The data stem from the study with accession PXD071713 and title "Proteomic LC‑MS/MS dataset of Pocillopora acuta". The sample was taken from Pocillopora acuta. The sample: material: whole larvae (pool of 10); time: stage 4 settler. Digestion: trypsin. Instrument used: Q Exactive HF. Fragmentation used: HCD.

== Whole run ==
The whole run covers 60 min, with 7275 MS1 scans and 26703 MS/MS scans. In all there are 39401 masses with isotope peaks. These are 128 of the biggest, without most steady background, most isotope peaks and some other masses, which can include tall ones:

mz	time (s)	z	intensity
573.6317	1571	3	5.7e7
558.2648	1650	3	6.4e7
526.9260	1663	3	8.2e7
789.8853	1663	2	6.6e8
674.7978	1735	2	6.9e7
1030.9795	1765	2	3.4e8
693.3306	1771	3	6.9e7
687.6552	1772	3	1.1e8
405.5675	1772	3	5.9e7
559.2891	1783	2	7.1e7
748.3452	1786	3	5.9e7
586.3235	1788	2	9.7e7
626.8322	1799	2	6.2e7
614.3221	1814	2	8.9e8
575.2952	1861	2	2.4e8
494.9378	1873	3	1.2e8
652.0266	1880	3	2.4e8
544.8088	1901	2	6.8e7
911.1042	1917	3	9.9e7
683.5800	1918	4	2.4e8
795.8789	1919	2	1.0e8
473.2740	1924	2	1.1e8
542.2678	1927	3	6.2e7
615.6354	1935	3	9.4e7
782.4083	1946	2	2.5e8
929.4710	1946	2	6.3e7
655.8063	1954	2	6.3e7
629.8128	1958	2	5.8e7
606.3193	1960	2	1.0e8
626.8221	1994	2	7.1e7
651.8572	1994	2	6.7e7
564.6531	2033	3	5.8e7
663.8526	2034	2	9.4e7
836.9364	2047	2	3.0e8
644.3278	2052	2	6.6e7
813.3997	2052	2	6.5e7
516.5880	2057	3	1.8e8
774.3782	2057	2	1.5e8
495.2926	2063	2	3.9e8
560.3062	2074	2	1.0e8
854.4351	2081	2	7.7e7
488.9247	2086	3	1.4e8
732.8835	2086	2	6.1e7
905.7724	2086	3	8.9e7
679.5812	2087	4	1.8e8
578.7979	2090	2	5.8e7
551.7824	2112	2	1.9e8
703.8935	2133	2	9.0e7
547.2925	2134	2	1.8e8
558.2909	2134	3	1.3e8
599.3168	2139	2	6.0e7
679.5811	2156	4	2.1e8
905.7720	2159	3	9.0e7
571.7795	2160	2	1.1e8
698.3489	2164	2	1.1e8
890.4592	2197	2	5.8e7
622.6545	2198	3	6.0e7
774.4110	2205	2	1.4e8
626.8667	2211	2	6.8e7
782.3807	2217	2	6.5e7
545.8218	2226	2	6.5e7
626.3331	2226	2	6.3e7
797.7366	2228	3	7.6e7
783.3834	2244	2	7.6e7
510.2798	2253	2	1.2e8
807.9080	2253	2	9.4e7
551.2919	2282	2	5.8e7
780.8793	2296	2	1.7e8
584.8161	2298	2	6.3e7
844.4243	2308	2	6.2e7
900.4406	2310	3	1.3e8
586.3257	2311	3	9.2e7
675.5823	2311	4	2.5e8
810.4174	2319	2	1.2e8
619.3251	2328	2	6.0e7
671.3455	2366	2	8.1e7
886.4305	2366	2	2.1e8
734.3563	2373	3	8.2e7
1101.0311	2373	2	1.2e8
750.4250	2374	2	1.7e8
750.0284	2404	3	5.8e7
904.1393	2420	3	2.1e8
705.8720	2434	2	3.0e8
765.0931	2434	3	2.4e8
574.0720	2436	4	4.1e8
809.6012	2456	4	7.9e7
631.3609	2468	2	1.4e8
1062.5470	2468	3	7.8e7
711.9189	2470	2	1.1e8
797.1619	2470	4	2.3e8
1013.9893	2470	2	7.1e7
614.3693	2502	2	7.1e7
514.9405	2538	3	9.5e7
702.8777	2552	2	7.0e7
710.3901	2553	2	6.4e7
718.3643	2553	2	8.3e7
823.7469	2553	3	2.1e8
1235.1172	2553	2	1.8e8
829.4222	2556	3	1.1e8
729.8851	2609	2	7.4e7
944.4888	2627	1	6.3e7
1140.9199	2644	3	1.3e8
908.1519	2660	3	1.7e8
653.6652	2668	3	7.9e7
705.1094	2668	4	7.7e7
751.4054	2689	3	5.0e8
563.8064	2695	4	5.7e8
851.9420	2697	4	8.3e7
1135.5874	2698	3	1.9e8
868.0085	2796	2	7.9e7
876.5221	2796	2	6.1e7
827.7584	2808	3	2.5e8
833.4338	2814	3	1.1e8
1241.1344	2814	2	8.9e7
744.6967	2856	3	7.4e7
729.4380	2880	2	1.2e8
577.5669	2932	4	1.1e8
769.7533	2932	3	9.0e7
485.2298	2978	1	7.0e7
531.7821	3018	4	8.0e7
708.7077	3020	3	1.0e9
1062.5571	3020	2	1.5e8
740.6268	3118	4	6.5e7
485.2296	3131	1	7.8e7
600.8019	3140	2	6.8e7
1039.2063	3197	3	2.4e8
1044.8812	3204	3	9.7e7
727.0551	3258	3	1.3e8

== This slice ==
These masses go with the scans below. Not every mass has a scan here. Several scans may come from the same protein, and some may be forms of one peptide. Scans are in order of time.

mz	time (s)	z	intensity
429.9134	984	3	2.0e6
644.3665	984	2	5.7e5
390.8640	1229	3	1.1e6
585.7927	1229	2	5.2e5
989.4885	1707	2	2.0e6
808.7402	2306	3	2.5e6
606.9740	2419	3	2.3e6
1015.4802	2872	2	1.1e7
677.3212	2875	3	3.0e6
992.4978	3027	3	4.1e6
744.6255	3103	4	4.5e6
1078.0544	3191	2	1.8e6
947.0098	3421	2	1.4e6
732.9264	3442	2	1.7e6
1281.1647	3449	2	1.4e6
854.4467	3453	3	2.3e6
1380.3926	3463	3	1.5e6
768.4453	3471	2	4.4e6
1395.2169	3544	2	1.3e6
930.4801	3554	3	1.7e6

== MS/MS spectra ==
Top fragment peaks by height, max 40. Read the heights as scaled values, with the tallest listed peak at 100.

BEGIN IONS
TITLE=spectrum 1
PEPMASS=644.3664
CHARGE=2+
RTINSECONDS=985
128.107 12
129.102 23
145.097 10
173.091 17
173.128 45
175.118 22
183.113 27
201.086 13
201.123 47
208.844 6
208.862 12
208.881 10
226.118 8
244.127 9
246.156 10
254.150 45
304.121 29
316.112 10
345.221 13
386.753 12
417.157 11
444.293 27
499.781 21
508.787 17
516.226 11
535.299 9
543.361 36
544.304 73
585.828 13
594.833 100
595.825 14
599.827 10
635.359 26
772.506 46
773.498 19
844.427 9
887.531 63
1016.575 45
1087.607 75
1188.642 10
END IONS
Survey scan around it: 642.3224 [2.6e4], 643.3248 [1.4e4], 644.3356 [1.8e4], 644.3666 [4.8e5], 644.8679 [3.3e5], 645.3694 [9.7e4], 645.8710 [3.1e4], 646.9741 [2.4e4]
Putative IDs:
1. VTAEDKTVVVAR - 99%
From: Choloylglycine hydrolase/NAAA C-terminal domain-containing protein (PMEA_00025238, A0AAU9XLW7, Pocillopora meandrina)
Fragment annotation:
- 145.097: int. TA-CO
- 173.091: int. TA
- 173.128: a2
- 175.118: y1
- 183.113: b2-H2O
- 201.086: int. AE
- 201.123: b2
- 244.127: int. DK
- 246.156: y2
- 254.150: b3-H2O
- 316.112: int. AED
- 345.221: y3
- 386.753: y7^2+
- 417.157: int. TAED
- 444.293: y4
- 499.781: y9-H2O^2+
- 508.787: y9^2+
- 516.226: b5
- 535.299: y10-H2O^2+
- 543.361: y5
- 544.304: y10^2+
- 585.828: y11-H2O^2+
- 594.833: y11^2+
- 635.359: p-H2O^2+
- 772.506: y7
- 844.427: b8
- 887.531: y8
- 1016.575: y9
- 1087.607: y10
- 1188.642: y11

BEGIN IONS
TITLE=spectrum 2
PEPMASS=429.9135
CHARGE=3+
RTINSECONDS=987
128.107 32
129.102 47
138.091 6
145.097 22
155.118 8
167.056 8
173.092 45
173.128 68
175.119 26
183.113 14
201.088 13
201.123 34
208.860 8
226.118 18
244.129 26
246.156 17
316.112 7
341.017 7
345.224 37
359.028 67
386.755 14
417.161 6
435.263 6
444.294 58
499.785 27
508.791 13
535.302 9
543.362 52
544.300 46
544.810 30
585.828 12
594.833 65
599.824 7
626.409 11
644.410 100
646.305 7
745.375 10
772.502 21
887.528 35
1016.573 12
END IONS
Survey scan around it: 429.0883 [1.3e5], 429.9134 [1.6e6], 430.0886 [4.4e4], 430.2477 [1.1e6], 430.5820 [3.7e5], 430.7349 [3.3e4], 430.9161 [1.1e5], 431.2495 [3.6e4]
Same neutral mass as scan 1, at another charge and at about the same time. Shared peaks include that scan's y4, y5, y7, y7^2+, y8, y9, y9^2+ and y11^2+.
Putative IDs:
1. VTAEDKTVVVAR - 99%
From: Choloylglycine hydrolase/NAAA C-terminal domain-containing protein (PMEA_00025238, A0AAU9XLW7, Pocillopora meandrina)
Fragment annotation:
- 145.097: int. TA-CO
- 173.092: int. TA
- 173.128: a2
- 175.119: y1
- 183.113: b2-H2O
- 201.088: int. AE
- 201.123: b2
- 244.129: int. DK
- 246.156: y2
- 316.112: int. AED
- 345.224: y3
- 386.755: y7^2+
- 417.161: int. TAED
- 435.263: y8-H2O^2+
- 444.294: y4
- 499.785: y9-H2O^2+
- 508.791: y9^2+
- 535.302: y10-H2O^2+
- 543.362: y5
- 585.828: y11-H2O^2+
- 594.833: y11^2+
- 644.410: y6
- 745.375: b7
- 772.502: y7
- 887.528: y8
- 1016.573: y9

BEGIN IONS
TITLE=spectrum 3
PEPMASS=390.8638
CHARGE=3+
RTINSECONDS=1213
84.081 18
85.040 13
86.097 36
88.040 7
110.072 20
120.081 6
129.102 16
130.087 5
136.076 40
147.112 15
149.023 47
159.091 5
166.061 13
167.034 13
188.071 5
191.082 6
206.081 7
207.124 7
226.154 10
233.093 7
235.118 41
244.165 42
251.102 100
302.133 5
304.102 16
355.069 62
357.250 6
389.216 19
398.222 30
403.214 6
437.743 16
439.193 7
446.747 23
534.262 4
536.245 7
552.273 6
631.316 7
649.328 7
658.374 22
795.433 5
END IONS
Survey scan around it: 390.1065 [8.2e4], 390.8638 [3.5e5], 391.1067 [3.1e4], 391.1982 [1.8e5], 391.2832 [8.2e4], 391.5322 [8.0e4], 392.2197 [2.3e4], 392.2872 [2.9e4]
Putative IDs:
1. DYPHTAELPK - 99%
From: Choloylglycine hydrolase/NAAA C-terminal domain-containing protein (PMEA_00025238, A0AAU9XLW7, Pocillopora meandrina)
Fragment annotation:
- 84.081: imm K-NH3
- 86.097: imm L/I
- 88.040: a1
- 110.072: imm H
- 129.102: y1-H2O
- 130.087: y1-NH3
- 136.076: imm Y
- 147.112: y1
- 207.124: int. PH-CO
- 226.154: y2-H2O
- 235.118: int. PH
- 244.165: y2
- 251.102: a2
- 302.133: int. TAE
- 357.250: y3
- 389.216: y7-H2O^2+
- 398.222: y7^2+
- 437.743: y8-H2O^2+
- 439.193: int. HTAE
- 446.747: y8^2+
- 536.245: int. PHTAE
- 649.328: int. PHTAEL
- 658.374: y6
- 795.433: y7

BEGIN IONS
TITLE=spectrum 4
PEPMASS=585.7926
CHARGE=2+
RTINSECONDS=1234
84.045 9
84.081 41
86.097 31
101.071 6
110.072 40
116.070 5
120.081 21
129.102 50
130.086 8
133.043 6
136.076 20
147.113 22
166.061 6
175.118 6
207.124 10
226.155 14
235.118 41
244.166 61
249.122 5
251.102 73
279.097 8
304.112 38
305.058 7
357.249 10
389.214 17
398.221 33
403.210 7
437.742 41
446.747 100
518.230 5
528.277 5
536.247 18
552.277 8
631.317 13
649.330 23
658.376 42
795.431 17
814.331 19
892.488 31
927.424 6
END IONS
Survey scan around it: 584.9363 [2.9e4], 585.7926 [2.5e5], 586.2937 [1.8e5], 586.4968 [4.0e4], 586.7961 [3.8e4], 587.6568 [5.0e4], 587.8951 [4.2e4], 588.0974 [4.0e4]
Same neutral mass as scan 3, in a different charge state and at about the same time. Recurring here: that scan's y1, y2, y3, y6, y7, y7^2+ and y8^2+.
Putative IDs:
1. DYPHTAELPK - 99%
From: Choloylglycine hydrolase/NAAA C-terminal domain-containing protein (PMEA_00025238, A0AAU9XLW7, Pocillopora meandrina)
Fragment annotation:
- 84.045: imm E-H2O
- 84.081: imm K-NH3
- 86.097: imm L/I
- 110.072: imm H
- 129.102: y1-H2O
- 130.086: y1-NH3
- 136.076: imm Y
- 147.113: y1
- 207.124: int. PH-CO
- 226.155: y2-H2O
- 235.118: int. PH
- 244.166: y2
- 251.102: a2
- 279.097: b2
- 357.249: y3
- 389.214: y7-H2O^2+
- 398.221: y7^2+
- 437.742: y8-H2O^2+
- 446.747: y8^2+
- 528.277: y9^2+
- 536.247: int. PHTAE
- 649.330: int. PHTAEL
- 658.376: y6
- 795.431: y7
- 814.331: b7
- 892.488: y8
- 927.424: b8

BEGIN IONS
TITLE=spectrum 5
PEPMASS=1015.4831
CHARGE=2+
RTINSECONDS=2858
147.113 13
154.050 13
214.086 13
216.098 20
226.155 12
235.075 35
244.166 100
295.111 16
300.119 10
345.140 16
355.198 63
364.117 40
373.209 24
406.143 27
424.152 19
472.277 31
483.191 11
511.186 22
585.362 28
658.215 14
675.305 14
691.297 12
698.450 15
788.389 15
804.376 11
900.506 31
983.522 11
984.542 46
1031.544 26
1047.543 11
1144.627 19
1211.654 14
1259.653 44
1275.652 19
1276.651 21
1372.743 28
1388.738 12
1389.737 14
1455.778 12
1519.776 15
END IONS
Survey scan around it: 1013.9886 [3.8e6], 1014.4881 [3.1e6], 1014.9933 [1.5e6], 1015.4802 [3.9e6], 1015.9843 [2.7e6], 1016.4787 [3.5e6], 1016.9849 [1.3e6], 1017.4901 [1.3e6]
Putative IDs:
1. SM(+15.99)EFM(+15.99)IDLMSDIIVEPK - 99%
From: Choloylglycine hydrolase/NAAA C-terminal domain-containing protein (PMEA_00025238, A0AAU9XLW7, Pocillopora meandrina)
Fragment annotation:
- 147.113: y1
- 226.155: y2-H2O
- 235.075: b2
- 244.166: y2
- 295.111: int. FM(+15.99)
- 300.119: b3-CH4SO
- 355.198: y3-H2O
- 364.117: b3
- 373.209: y3
- 406.143: int. M(+15.99)EF-H2O
- 424.152: int. M(+15.99)EF
- 472.277: y4
- 483.191: a4
- 511.186: b4
- 585.362: y5
- 658.215: b5
- 698.450: y6
- 900.506: y8
- 1031.544: y9
- 1144.627: y10
- 1259.653: y11
- 1372.743: y12
- 1455.778: y13-CH4SO
- 1519.776: y13

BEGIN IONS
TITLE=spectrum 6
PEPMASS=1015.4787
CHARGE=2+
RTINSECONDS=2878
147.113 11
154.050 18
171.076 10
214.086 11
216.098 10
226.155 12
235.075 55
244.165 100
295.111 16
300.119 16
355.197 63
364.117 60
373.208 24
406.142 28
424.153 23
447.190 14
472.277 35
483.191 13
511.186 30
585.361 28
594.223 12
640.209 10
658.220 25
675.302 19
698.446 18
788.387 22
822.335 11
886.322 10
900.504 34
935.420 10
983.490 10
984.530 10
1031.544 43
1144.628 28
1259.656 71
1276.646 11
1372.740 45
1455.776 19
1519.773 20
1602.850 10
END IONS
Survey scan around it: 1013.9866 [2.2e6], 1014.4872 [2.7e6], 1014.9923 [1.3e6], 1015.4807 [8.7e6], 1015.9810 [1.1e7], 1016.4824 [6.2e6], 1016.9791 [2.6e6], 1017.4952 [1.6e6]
Same precursor as scan 5 and at about the same time. Shared peaks include scan 5's y5, y6, y8, y9, y10, y11, y12 and y13.
Putative IDs:
1. SM(+15.99)EFM(+15.99)IDLMSDIIVEPK - 99%
From: Choloylglycine hydrolase/NAAA C-terminal domain-containing protein (PMEA_00025238, A0AAU9XLW7, Pocillopora meandrina)
Fragment annotation:
- 147.113: y1
- 171.076: b2-CH4SO
- 226.155: y2-H2O
- 235.075: b2
- 244.165: y2
- 295.111: int. FM(+15.99)
- 300.119: b3-CH4SO
- 355.197: y3-H2O
- 364.117: b3
- 373.208: y3
- 406.142: int. M(+15.99)EF-H2O
- 424.153: int. M(+15.99)EF
- 447.190: b4-CH4SO
- 472.277: y4
- 483.191: a4
- 511.186: b4
- 585.361: y5
- 594.223: b5-CH4SO
- 640.209: b5-H2O
- 658.220: b5
- 698.446: y6
- 822.335: b7-CH4SO
- 900.504: y8
- 935.420: b8-CH4SO
- 1031.544: y9
- 1144.628: y10
- 1259.656: y11
- 1372.740: y12
- 1455.776: y13-CH4SO
- 1519.773: y13
- 1602.850: y14-CH4SO

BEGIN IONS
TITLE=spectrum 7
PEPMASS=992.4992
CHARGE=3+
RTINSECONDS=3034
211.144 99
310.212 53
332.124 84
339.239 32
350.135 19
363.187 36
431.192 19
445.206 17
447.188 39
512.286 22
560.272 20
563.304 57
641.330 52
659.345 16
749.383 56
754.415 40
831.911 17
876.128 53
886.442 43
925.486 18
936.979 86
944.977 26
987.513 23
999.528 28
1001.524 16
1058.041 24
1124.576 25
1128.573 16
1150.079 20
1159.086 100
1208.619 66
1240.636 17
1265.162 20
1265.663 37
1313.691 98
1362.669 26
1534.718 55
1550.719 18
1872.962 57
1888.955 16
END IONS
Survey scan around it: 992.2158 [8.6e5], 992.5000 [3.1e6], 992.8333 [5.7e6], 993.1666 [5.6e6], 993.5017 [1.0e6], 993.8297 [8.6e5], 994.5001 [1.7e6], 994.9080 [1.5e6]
Putative IDs:
1. DSFPLVW(+15.99)ELPLKGDSFELHWSITDK - 50%
2. DSFPLVWELP(+15.99)LKGDSFELHWSITDK - 20%
From: a variant or close relative of Choloylglycine hydrolase/NAAA C-terminal domain-containing protein (PMEA_00025238, A0AAU9XLW7, Pocillopora meandrina), if the peptide is right
Fragment annotation, assuming the first:
- 211.144: int. PL
- 310.212: int. PLV
- 332.124: b3-H2O
- 339.239: int. PLK
- 350.135: b3
- 363.187: y3
- 431.192: int. VW(+15.99)E
- 445.206: int. W(+15.99)EL
- 447.188: b4
- 512.286: int. PLVW(+15.99)
- 560.272: b5
- 563.304: y5
- 641.330: b6-H2O
- 659.345: b6
- 749.383: y6
- 754.415: int. PLVW(+15.99)EL
- 831.911: y14^2+
- 876.128: y22^3+
- 886.442: y7
- 936.979: y16^2+
- 999.528: y8
- 1058.041: y18^2+
- 1128.573: y9
- 1150.079: y19-H2O^2+
- 1159.086: y19^2+
- 1208.619: y20^2+
- 1265.162: y21^2+
- 1265.663: y21^2+ iso1
- 1313.691: b11
- 1362.669: y11
- 1534.718: y13
- 1872.962: y16

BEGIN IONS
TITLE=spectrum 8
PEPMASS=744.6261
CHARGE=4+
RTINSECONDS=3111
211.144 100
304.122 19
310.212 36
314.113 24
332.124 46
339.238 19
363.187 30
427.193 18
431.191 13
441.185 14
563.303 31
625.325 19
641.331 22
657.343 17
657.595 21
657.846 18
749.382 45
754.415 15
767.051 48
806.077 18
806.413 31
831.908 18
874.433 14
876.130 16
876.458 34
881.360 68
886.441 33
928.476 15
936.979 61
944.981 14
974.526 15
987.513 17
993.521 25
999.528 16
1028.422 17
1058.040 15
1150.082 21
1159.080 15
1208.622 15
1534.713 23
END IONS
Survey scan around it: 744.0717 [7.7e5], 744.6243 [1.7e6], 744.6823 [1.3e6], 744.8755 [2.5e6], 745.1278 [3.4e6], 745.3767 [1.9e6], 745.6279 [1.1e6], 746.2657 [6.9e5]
Putative IDs:
1. DSFPLVW(+15.99)ELPLKGDSFELHWSITDK - 85%
From: a variant or close relative of Choloylglycine hydrolase/NAAA C-terminal domain-containing protein (PMEA_00025238, A0AAU9XLW7, Pocillopora meandrina)
Fragment annotation:
- 211.144: int. PL
- 310.212: int. PLV
- 332.124: b3-H2O
- 339.238: int. PLK
- 363.187: y3
- 431.191: int. VW(+15.99)E
- 563.303: y5
- 641.331: b6-H2O
- 657.343: y22^4+
- 657.595: y22^4+ iso1
- 657.846: y22^4+ iso2
- 749.382: y6
- 754.415: int. PLVW(+15.99)EL
- 806.077: y20^3+
- 806.413: y20^3+ iso1
- 831.908: y14^2+
- 876.130: y22^3+
- 876.458: y22^3+ iso1
- 886.441: y7
- 936.979: y16^2+
- 993.521: y17^2+
- 999.528: y8
- 1058.040: y18^2+
- 1150.082: y19-H2O^2+
- 1159.080: y19^2+
- 1208.622: y20^2+
- 1534.713: y13

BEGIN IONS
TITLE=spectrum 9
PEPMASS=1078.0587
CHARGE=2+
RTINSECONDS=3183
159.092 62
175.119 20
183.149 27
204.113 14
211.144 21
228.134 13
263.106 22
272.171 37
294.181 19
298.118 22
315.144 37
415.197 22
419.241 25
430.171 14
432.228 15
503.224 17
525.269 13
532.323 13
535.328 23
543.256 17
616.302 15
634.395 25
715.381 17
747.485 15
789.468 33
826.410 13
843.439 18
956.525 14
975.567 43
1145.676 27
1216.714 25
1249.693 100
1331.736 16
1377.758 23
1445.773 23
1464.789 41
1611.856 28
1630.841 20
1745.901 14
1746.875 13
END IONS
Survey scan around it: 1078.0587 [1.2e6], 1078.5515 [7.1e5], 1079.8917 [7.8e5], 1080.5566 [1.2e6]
Putative IDs:
1. PIAGADGQNDAGLSVGSLLFPR - 99%
From: a variant or close relative of Choloylglycine hydrolase/NAAA C-terminal domain-containing protein (PMEA_00025238, A0AAU9XLW7, Pocillopora meandrina)
Fragment annotation:
- 175.119: y1
- 183.149: a2
- 211.144: b2
- 272.171: y2
- 419.241: y3
- 525.269: b6
- 532.323: y4
- 789.468: y7
- 975.567: y9
- 1145.676: y11
- 1216.714: y12
- 1331.736: y13
- 1445.773: y14
- 1630.841: y16
- 1745.901: y17

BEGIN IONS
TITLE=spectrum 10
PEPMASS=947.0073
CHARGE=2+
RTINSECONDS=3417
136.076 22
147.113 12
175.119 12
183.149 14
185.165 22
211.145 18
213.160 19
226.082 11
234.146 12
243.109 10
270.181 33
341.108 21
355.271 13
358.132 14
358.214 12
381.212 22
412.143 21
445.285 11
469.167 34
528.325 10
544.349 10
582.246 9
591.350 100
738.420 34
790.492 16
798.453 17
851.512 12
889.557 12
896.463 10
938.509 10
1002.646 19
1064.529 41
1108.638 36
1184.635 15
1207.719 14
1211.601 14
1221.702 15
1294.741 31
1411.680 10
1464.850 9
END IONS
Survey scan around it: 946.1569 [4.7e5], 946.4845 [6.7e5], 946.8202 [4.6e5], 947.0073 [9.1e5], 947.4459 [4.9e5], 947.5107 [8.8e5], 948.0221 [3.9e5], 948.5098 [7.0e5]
Putative IDs:
1. QNDAGLSVGSLLFPLFSK - 99%
From: Choloylglycine hydrolase/NAAA C-terminal domain-containing protein (PMEA_00025238, A0AAU9XLW7, Pocillopora meandrina)
Fragment annotation:
- 147.113: y1
- 183.149: int. PL-CO
- 211.145: int. PL
- 226.082: b2-NH3
- 234.146: y2
- 243.109: b2
- 341.108: b3-NH3
- 358.132: b3
- 358.214: int. LFP
- 381.212: y3
- 412.143: b4-NH3
- 469.167: b5-NH3
- 582.246: b6-NH3
- 591.350: y5
- 738.420: y6
- 851.512: y7
- 938.509: p-NH3^2+
- 1108.638: y10
- 1207.719: y11
- 1294.741: y12
- 1464.850: y14

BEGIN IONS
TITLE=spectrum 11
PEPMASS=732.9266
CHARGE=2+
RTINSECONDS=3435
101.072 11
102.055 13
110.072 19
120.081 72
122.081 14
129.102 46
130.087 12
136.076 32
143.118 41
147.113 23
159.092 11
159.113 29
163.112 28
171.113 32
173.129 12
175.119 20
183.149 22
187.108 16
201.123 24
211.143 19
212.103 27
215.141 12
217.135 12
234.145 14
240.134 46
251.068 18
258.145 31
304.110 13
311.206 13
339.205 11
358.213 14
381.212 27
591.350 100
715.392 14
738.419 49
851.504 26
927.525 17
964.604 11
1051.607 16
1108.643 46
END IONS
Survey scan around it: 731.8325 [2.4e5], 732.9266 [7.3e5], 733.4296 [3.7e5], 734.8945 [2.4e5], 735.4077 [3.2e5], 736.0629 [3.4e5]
Against scan 10, the neutral mass is about 428.16 Da lighter. The peaks in common include that scan's y1, y2, y3, y5, y6, y7 and y10.
Putative IDs:
1. GLSVGSLLFPLFSK - 99%
From: Choloylglycine hydrolase/NAAA C-terminal domain-containing protein (PMEA_00025238, A0AAU9XLW7, Pocillopora meandrina)
Fragment annotation:
- 120.081: imm F
- 129.102: y1-H2O
- 130.087: y1-NH3
- 143.118: a2
- 147.113: y1
- 159.113: int. SV-CO
- 171.113: b2
- 173.129: int. LS-CO
- 183.149: int. PL-CO
- 187.108: int. SV
- 201.123: int. LS
- 211.143: int. PL
- 234.145: y2
- 240.134: b3-H2O
- 258.145: b3
- 339.205: b4-H2O
- 358.213: int. LFP
- 381.212: y3
- 591.350: y5
- 738.419: y6
- 851.504: y7
- 1108.643: y10

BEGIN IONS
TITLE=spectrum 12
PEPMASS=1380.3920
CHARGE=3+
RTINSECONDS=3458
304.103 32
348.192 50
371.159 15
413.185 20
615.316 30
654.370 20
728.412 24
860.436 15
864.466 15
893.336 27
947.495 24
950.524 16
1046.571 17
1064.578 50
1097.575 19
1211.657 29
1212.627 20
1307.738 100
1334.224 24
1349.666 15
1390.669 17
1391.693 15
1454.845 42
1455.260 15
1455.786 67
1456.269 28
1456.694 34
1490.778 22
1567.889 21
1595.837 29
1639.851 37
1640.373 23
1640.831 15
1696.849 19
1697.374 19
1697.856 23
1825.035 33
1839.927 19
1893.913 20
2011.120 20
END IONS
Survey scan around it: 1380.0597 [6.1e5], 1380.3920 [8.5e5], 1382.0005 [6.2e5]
Putative IDs:
1. IAYLNGLDSPIAGADGQNDAGLSVGSLLFPLFSKYQTVPK as its M+2 isotope - 85%
From: Choloylglycine hydrolase/NAAA C-terminal domain-containing protein (PMEA_00025238, A0AAU9XLW7, Pocillopora meandrina)
Fragment annotation:
- 348.192: b3
- 615.316: b6-NH3
- 654.370: y11^2+
- 728.412: b7-NH3
- 860.436: b8
- 947.495: b9
- 950.524: y8
- 1307.738: y11
- 1455.260: y28^2+
- 1490.778: y29^2+
- 1567.889: y13
- 1595.837: y31^2+
- 1696.849: y33^2+
- 1825.035: y16
- 2011.120: y18

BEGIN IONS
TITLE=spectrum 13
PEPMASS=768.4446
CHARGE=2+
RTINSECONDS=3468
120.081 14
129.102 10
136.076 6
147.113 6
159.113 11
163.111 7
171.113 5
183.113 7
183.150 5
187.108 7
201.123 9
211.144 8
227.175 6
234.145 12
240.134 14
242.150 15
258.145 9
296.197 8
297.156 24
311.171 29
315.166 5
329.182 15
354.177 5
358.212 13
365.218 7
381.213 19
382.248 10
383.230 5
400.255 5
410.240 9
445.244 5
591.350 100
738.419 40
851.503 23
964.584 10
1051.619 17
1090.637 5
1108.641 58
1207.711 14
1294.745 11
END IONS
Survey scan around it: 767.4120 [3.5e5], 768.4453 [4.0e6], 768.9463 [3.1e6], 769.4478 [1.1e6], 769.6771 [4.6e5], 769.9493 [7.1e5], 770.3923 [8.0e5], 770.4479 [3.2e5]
Against scan 11, the neutral mass is about 71.04 Da heavier. Shared peaks include scan 11's y1, y2, y3, y5, y6, y7 and y10. Shifted by that mass: scan 11's b2 to 242.150 (b3 here), b3 to 329.182 (b4 here).
Putative IDs:
1. AGLSVGSLLFPLFSK - 99%
From: Choloylglycine hydrolase/NAAA C-terminal domain-containing protein (PMEA_00025238, A0AAU9XLW7, Pocillopora meandrina)
Fragment annotation:
- 120.081: imm F
- 129.102: y1-H2O
- 147.113: y1
- 159.113: int. SV-CO
- 171.113: int. GL
- 183.113: int. LS-H2O
- 183.150: int. PL-CO
- 187.108: int. SV
- 201.123: int. LS
- 211.144: int. PL
- 227.175: int. LL
- 234.145: y2
- 240.134: int. GLS-H2O
- 242.150: b3
- 258.145: int. GLS
- 311.171: b4-H2O
- 329.182: b4
- 358.212: int. LFP
- 381.213: y3
- 410.240: b5-H2O
- 445.244: int. PLFS
- 591.350: y5
- 738.419: y6
- 851.503: y7
- 964.584: y8
- 1051.619: y9
- 1090.637: y10-H2O
- 1108.641: y10
- 1207.711: y11
- 1294.745: y12

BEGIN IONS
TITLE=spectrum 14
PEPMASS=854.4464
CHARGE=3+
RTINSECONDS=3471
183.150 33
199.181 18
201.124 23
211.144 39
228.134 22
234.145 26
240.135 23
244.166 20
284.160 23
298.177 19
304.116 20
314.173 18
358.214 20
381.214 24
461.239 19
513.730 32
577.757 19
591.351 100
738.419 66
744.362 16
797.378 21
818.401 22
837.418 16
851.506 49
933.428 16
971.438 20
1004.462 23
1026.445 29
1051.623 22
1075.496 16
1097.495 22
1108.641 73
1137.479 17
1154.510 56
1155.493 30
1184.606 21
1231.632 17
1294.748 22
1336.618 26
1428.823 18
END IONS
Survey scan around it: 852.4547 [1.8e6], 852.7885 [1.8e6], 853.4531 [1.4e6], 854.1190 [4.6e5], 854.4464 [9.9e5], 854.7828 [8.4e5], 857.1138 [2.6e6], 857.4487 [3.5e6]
Relative to scan 10, this peptide measures about 668.32 Da heavier. Recurring here: scan 10's y2, y3, y5, y6, y7, y10 and y12. Moved by the same mass: scan 10's b3 to 1026.445 (b11 here).
Putative IDs:
1. SPIAGADGQNDAGLSVGSLLFPLFSK - 98%
From: Choloylglycine hydrolase/NAAA C-terminal domain-containing protein (PMEA_00025238, A0AAU9XLW7, Pocillopora meandrina)
Fragment annotation:
- 183.150: int. PI-CO
- 201.124: int. LS
- 211.144: int. PI
- 234.145: y2
- 298.177: b3
- 358.214: int. LFP
- 381.214: y3
- 591.351: y5
- 738.419: y6
- 797.378: b9
- 851.506: y7
- 1026.445: b11
- 1051.623: y9
- 1097.495: b12
- 1108.641: y10
- 1137.479: b13-NH3
- 1154.510: b13
- 1294.748: y12
- 1336.618: b15-H2O

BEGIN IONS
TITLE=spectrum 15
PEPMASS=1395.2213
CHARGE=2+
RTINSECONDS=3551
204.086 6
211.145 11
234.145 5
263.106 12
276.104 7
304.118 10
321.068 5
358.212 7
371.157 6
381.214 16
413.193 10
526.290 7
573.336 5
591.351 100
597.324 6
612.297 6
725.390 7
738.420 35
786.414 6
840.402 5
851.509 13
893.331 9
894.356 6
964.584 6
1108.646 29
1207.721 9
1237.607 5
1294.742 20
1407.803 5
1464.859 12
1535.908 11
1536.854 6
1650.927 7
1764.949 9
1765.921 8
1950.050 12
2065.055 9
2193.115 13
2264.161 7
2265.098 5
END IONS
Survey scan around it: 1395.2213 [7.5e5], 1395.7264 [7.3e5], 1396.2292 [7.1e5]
Relative to scan 14, this peptide measures about 228.11 Da heavier. Recurring here: that scan's y2, y3, y5, y6, y7, y10 and y12. Moved by the same mass: that scan's b3 to 526.290 (b5 here).
Putative IDs:
1. LDSPIAGADGQNDAGLSVGSLLFPLFSK - 99%
From: Choloylglycine hydrolase/NAAA C-terminal domain-containing protein (PMEA_00025238, A0AAU9XLW7, Pocillopora meandrina)
Fragment annotation:
- 211.145: int. PI
- 234.145: y2
- 358.212: int. LFP
- 381.214: y3
- 526.290: b5
- 573.336: y5-H2O
- 591.351: y5
- 597.324: b6
- 725.390: b8
- 738.420: y6
- 840.402: b9
- 851.509: y7
- 964.584: y8
- 1108.646: y10
- 1207.721: y11
- 1294.742: y12
- 1407.803: y13
- 1464.859: y14
- 1535.908: y15
- 1650.927: y16
- 1764.949: y17
- 1950.050: y19
- 2065.055: y20
- 2193.115: y22
- 2264.161: y23

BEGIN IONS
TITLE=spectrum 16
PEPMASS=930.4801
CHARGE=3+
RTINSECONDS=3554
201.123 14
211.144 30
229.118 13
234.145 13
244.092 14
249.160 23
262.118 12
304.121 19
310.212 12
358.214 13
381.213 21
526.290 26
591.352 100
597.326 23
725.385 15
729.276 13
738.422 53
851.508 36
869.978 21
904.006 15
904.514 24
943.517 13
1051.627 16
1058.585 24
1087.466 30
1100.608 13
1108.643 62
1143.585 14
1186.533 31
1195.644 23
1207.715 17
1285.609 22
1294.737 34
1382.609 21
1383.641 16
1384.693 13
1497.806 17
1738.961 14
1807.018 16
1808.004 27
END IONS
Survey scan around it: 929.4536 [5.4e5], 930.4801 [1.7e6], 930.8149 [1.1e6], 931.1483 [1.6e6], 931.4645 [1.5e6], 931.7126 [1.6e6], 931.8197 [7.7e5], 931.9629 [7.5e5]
Same neutral mass as scan 15, at another charge and at about the same time. Shared peaks include that scan's y2, y3, y5, y6, y7, y10, y11 and y12.
Putative IDs:
1. LDSPIAGADGQNDAGLSVGSLLFPLFSK - 99%
From: Choloylglycine hydrolase/NAAA C-terminal domain-containing protein (PMEA_00025238, A0AAU9XLW7, Pocillopora meandrina)
Fragment annotation:
- 201.123: a2
- 211.144: int. PI
- 229.118: b2
- 234.145: y2
- 244.092: int. GAD
- 358.214: int. LFP
- 381.213: y3
- 526.290: b5
- 591.352: y5
- 597.326: b6
- 725.385: b8
- 738.422: y6
- 851.508: y7
- 1051.627: y9
- 1108.643: y10
- 1207.715: y11
- 1294.737: y12
- 1382.609: b15

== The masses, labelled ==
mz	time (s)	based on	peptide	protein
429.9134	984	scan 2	VTAEDKTVVVAR	Choloylglycine hydrolase/NAAA C-terminal domain-containing protein (A0AAU9XLW7)
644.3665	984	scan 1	VTAEDKTVVVAR	Choloylglycine hydrolase/NAAA C-terminal domain-containing protein (A0AAU9XLW7)
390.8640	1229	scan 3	DYPHTAELPK	Choloylglycine hydrolase/NAAA C-terminal domain-containing protein (A0AAU9XLW7)
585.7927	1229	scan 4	DYPHTAELPK	Choloylglycine hydrolase/NAAA C-terminal domain-containing protein (A0AAU9XLW7)
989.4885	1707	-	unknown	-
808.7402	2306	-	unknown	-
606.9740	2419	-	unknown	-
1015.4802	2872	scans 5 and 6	SM(+15.99)EFM(+15.99)IDLMSDIIVEPK	Choloylglycine hydrolase/NAAA C-terminal domain-containing protein (A0AAU9XLW7)
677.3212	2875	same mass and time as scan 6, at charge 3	SM(+15.99)EFM(+15.99)IDLMSDIIVEPK	Choloylglycine hydrolase/NAAA C-terminal domain-containing protein (A0AAU9XLW7)
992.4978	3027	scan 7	DSFPLVW(+15.99)ELPLKGDSFELHWSITDK (uncertain)	a variant or close relative of Choloylglycine hydrolase/NAAA C-terminal domain-containing protein (A0AAU9XLW7), if the peptide is right
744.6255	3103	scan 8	DSFPLVW(+15.99)ELPLKGDSFELHWSITDK	a variant or close relative of Choloylglycine hydrolase/NAAA C-terminal domain-containing protein (A0AAU9XLW7)
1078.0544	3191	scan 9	PIAGADGQNDAGLSVGSLLFPR	a variant or close relative of Choloylglycine hydrolase/NAAA C-terminal domain-containing protein (A0AAU9XLW7)
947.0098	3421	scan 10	QNDAGLSVGSLLFPLFSK	Choloylglycine hydrolase/NAAA C-terminal domain-containing protein (A0AAU9XLW7)
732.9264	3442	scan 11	GLSVGSLLFPLFSK	Choloylglycine hydrolase/NAAA C-terminal domain-containing protein (A0AAU9XLW7)
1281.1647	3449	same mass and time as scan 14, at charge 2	SPIAGADGQNDAGLSVGSLLFPLFSK	Choloylglycine hydrolase/NAAA C-terminal domain-containing protein (A0AAU9XLW7)
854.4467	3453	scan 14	SPIAGADGQNDAGLSVGSLLFPLFSK	Choloylglycine hydrolase/NAAA C-terminal domain-containing protein (A0AAU9XLW7)
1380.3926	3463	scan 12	IAYLNGLDSPIAGADGQNDAGLSVGSLLFPLFSKYQTVPK as its M+2 isotope	Choloylglycine hydrolase/NAAA C-terminal domain-containing protein (A0AAU9XLW7)
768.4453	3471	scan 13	AGLSVGSLLFPLFSK	Choloylglycine hydrolase/NAAA C-terminal domain-containing protein (A0AAU9XLW7)
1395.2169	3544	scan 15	LDSPIAGADGQNDAGLSVGSLLFPLFSK	Choloylglycine hydrolase/NAAA C-terminal domain-containing protein (A0AAU9XLW7)
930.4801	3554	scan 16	LDSPIAGADGQNDAGLSVGSLLFPLFSK	Choloylglycine hydrolase/NAAA C-terminal domain-containing protein (A0AAU9XLW7)

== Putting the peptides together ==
- Scans 1, 2, 3, 4, 5, 6, 8, 9, 10, 11, 12, 13, 14, 15 and 16: 11 peptides of Choloylglycine hydrolase/NAAA C-terminal domain-containing protein (PMEA_00025238, A0AAU9XLW7, Pocillopora meandrina) or of its close relatives. Scan 7 may belong here too.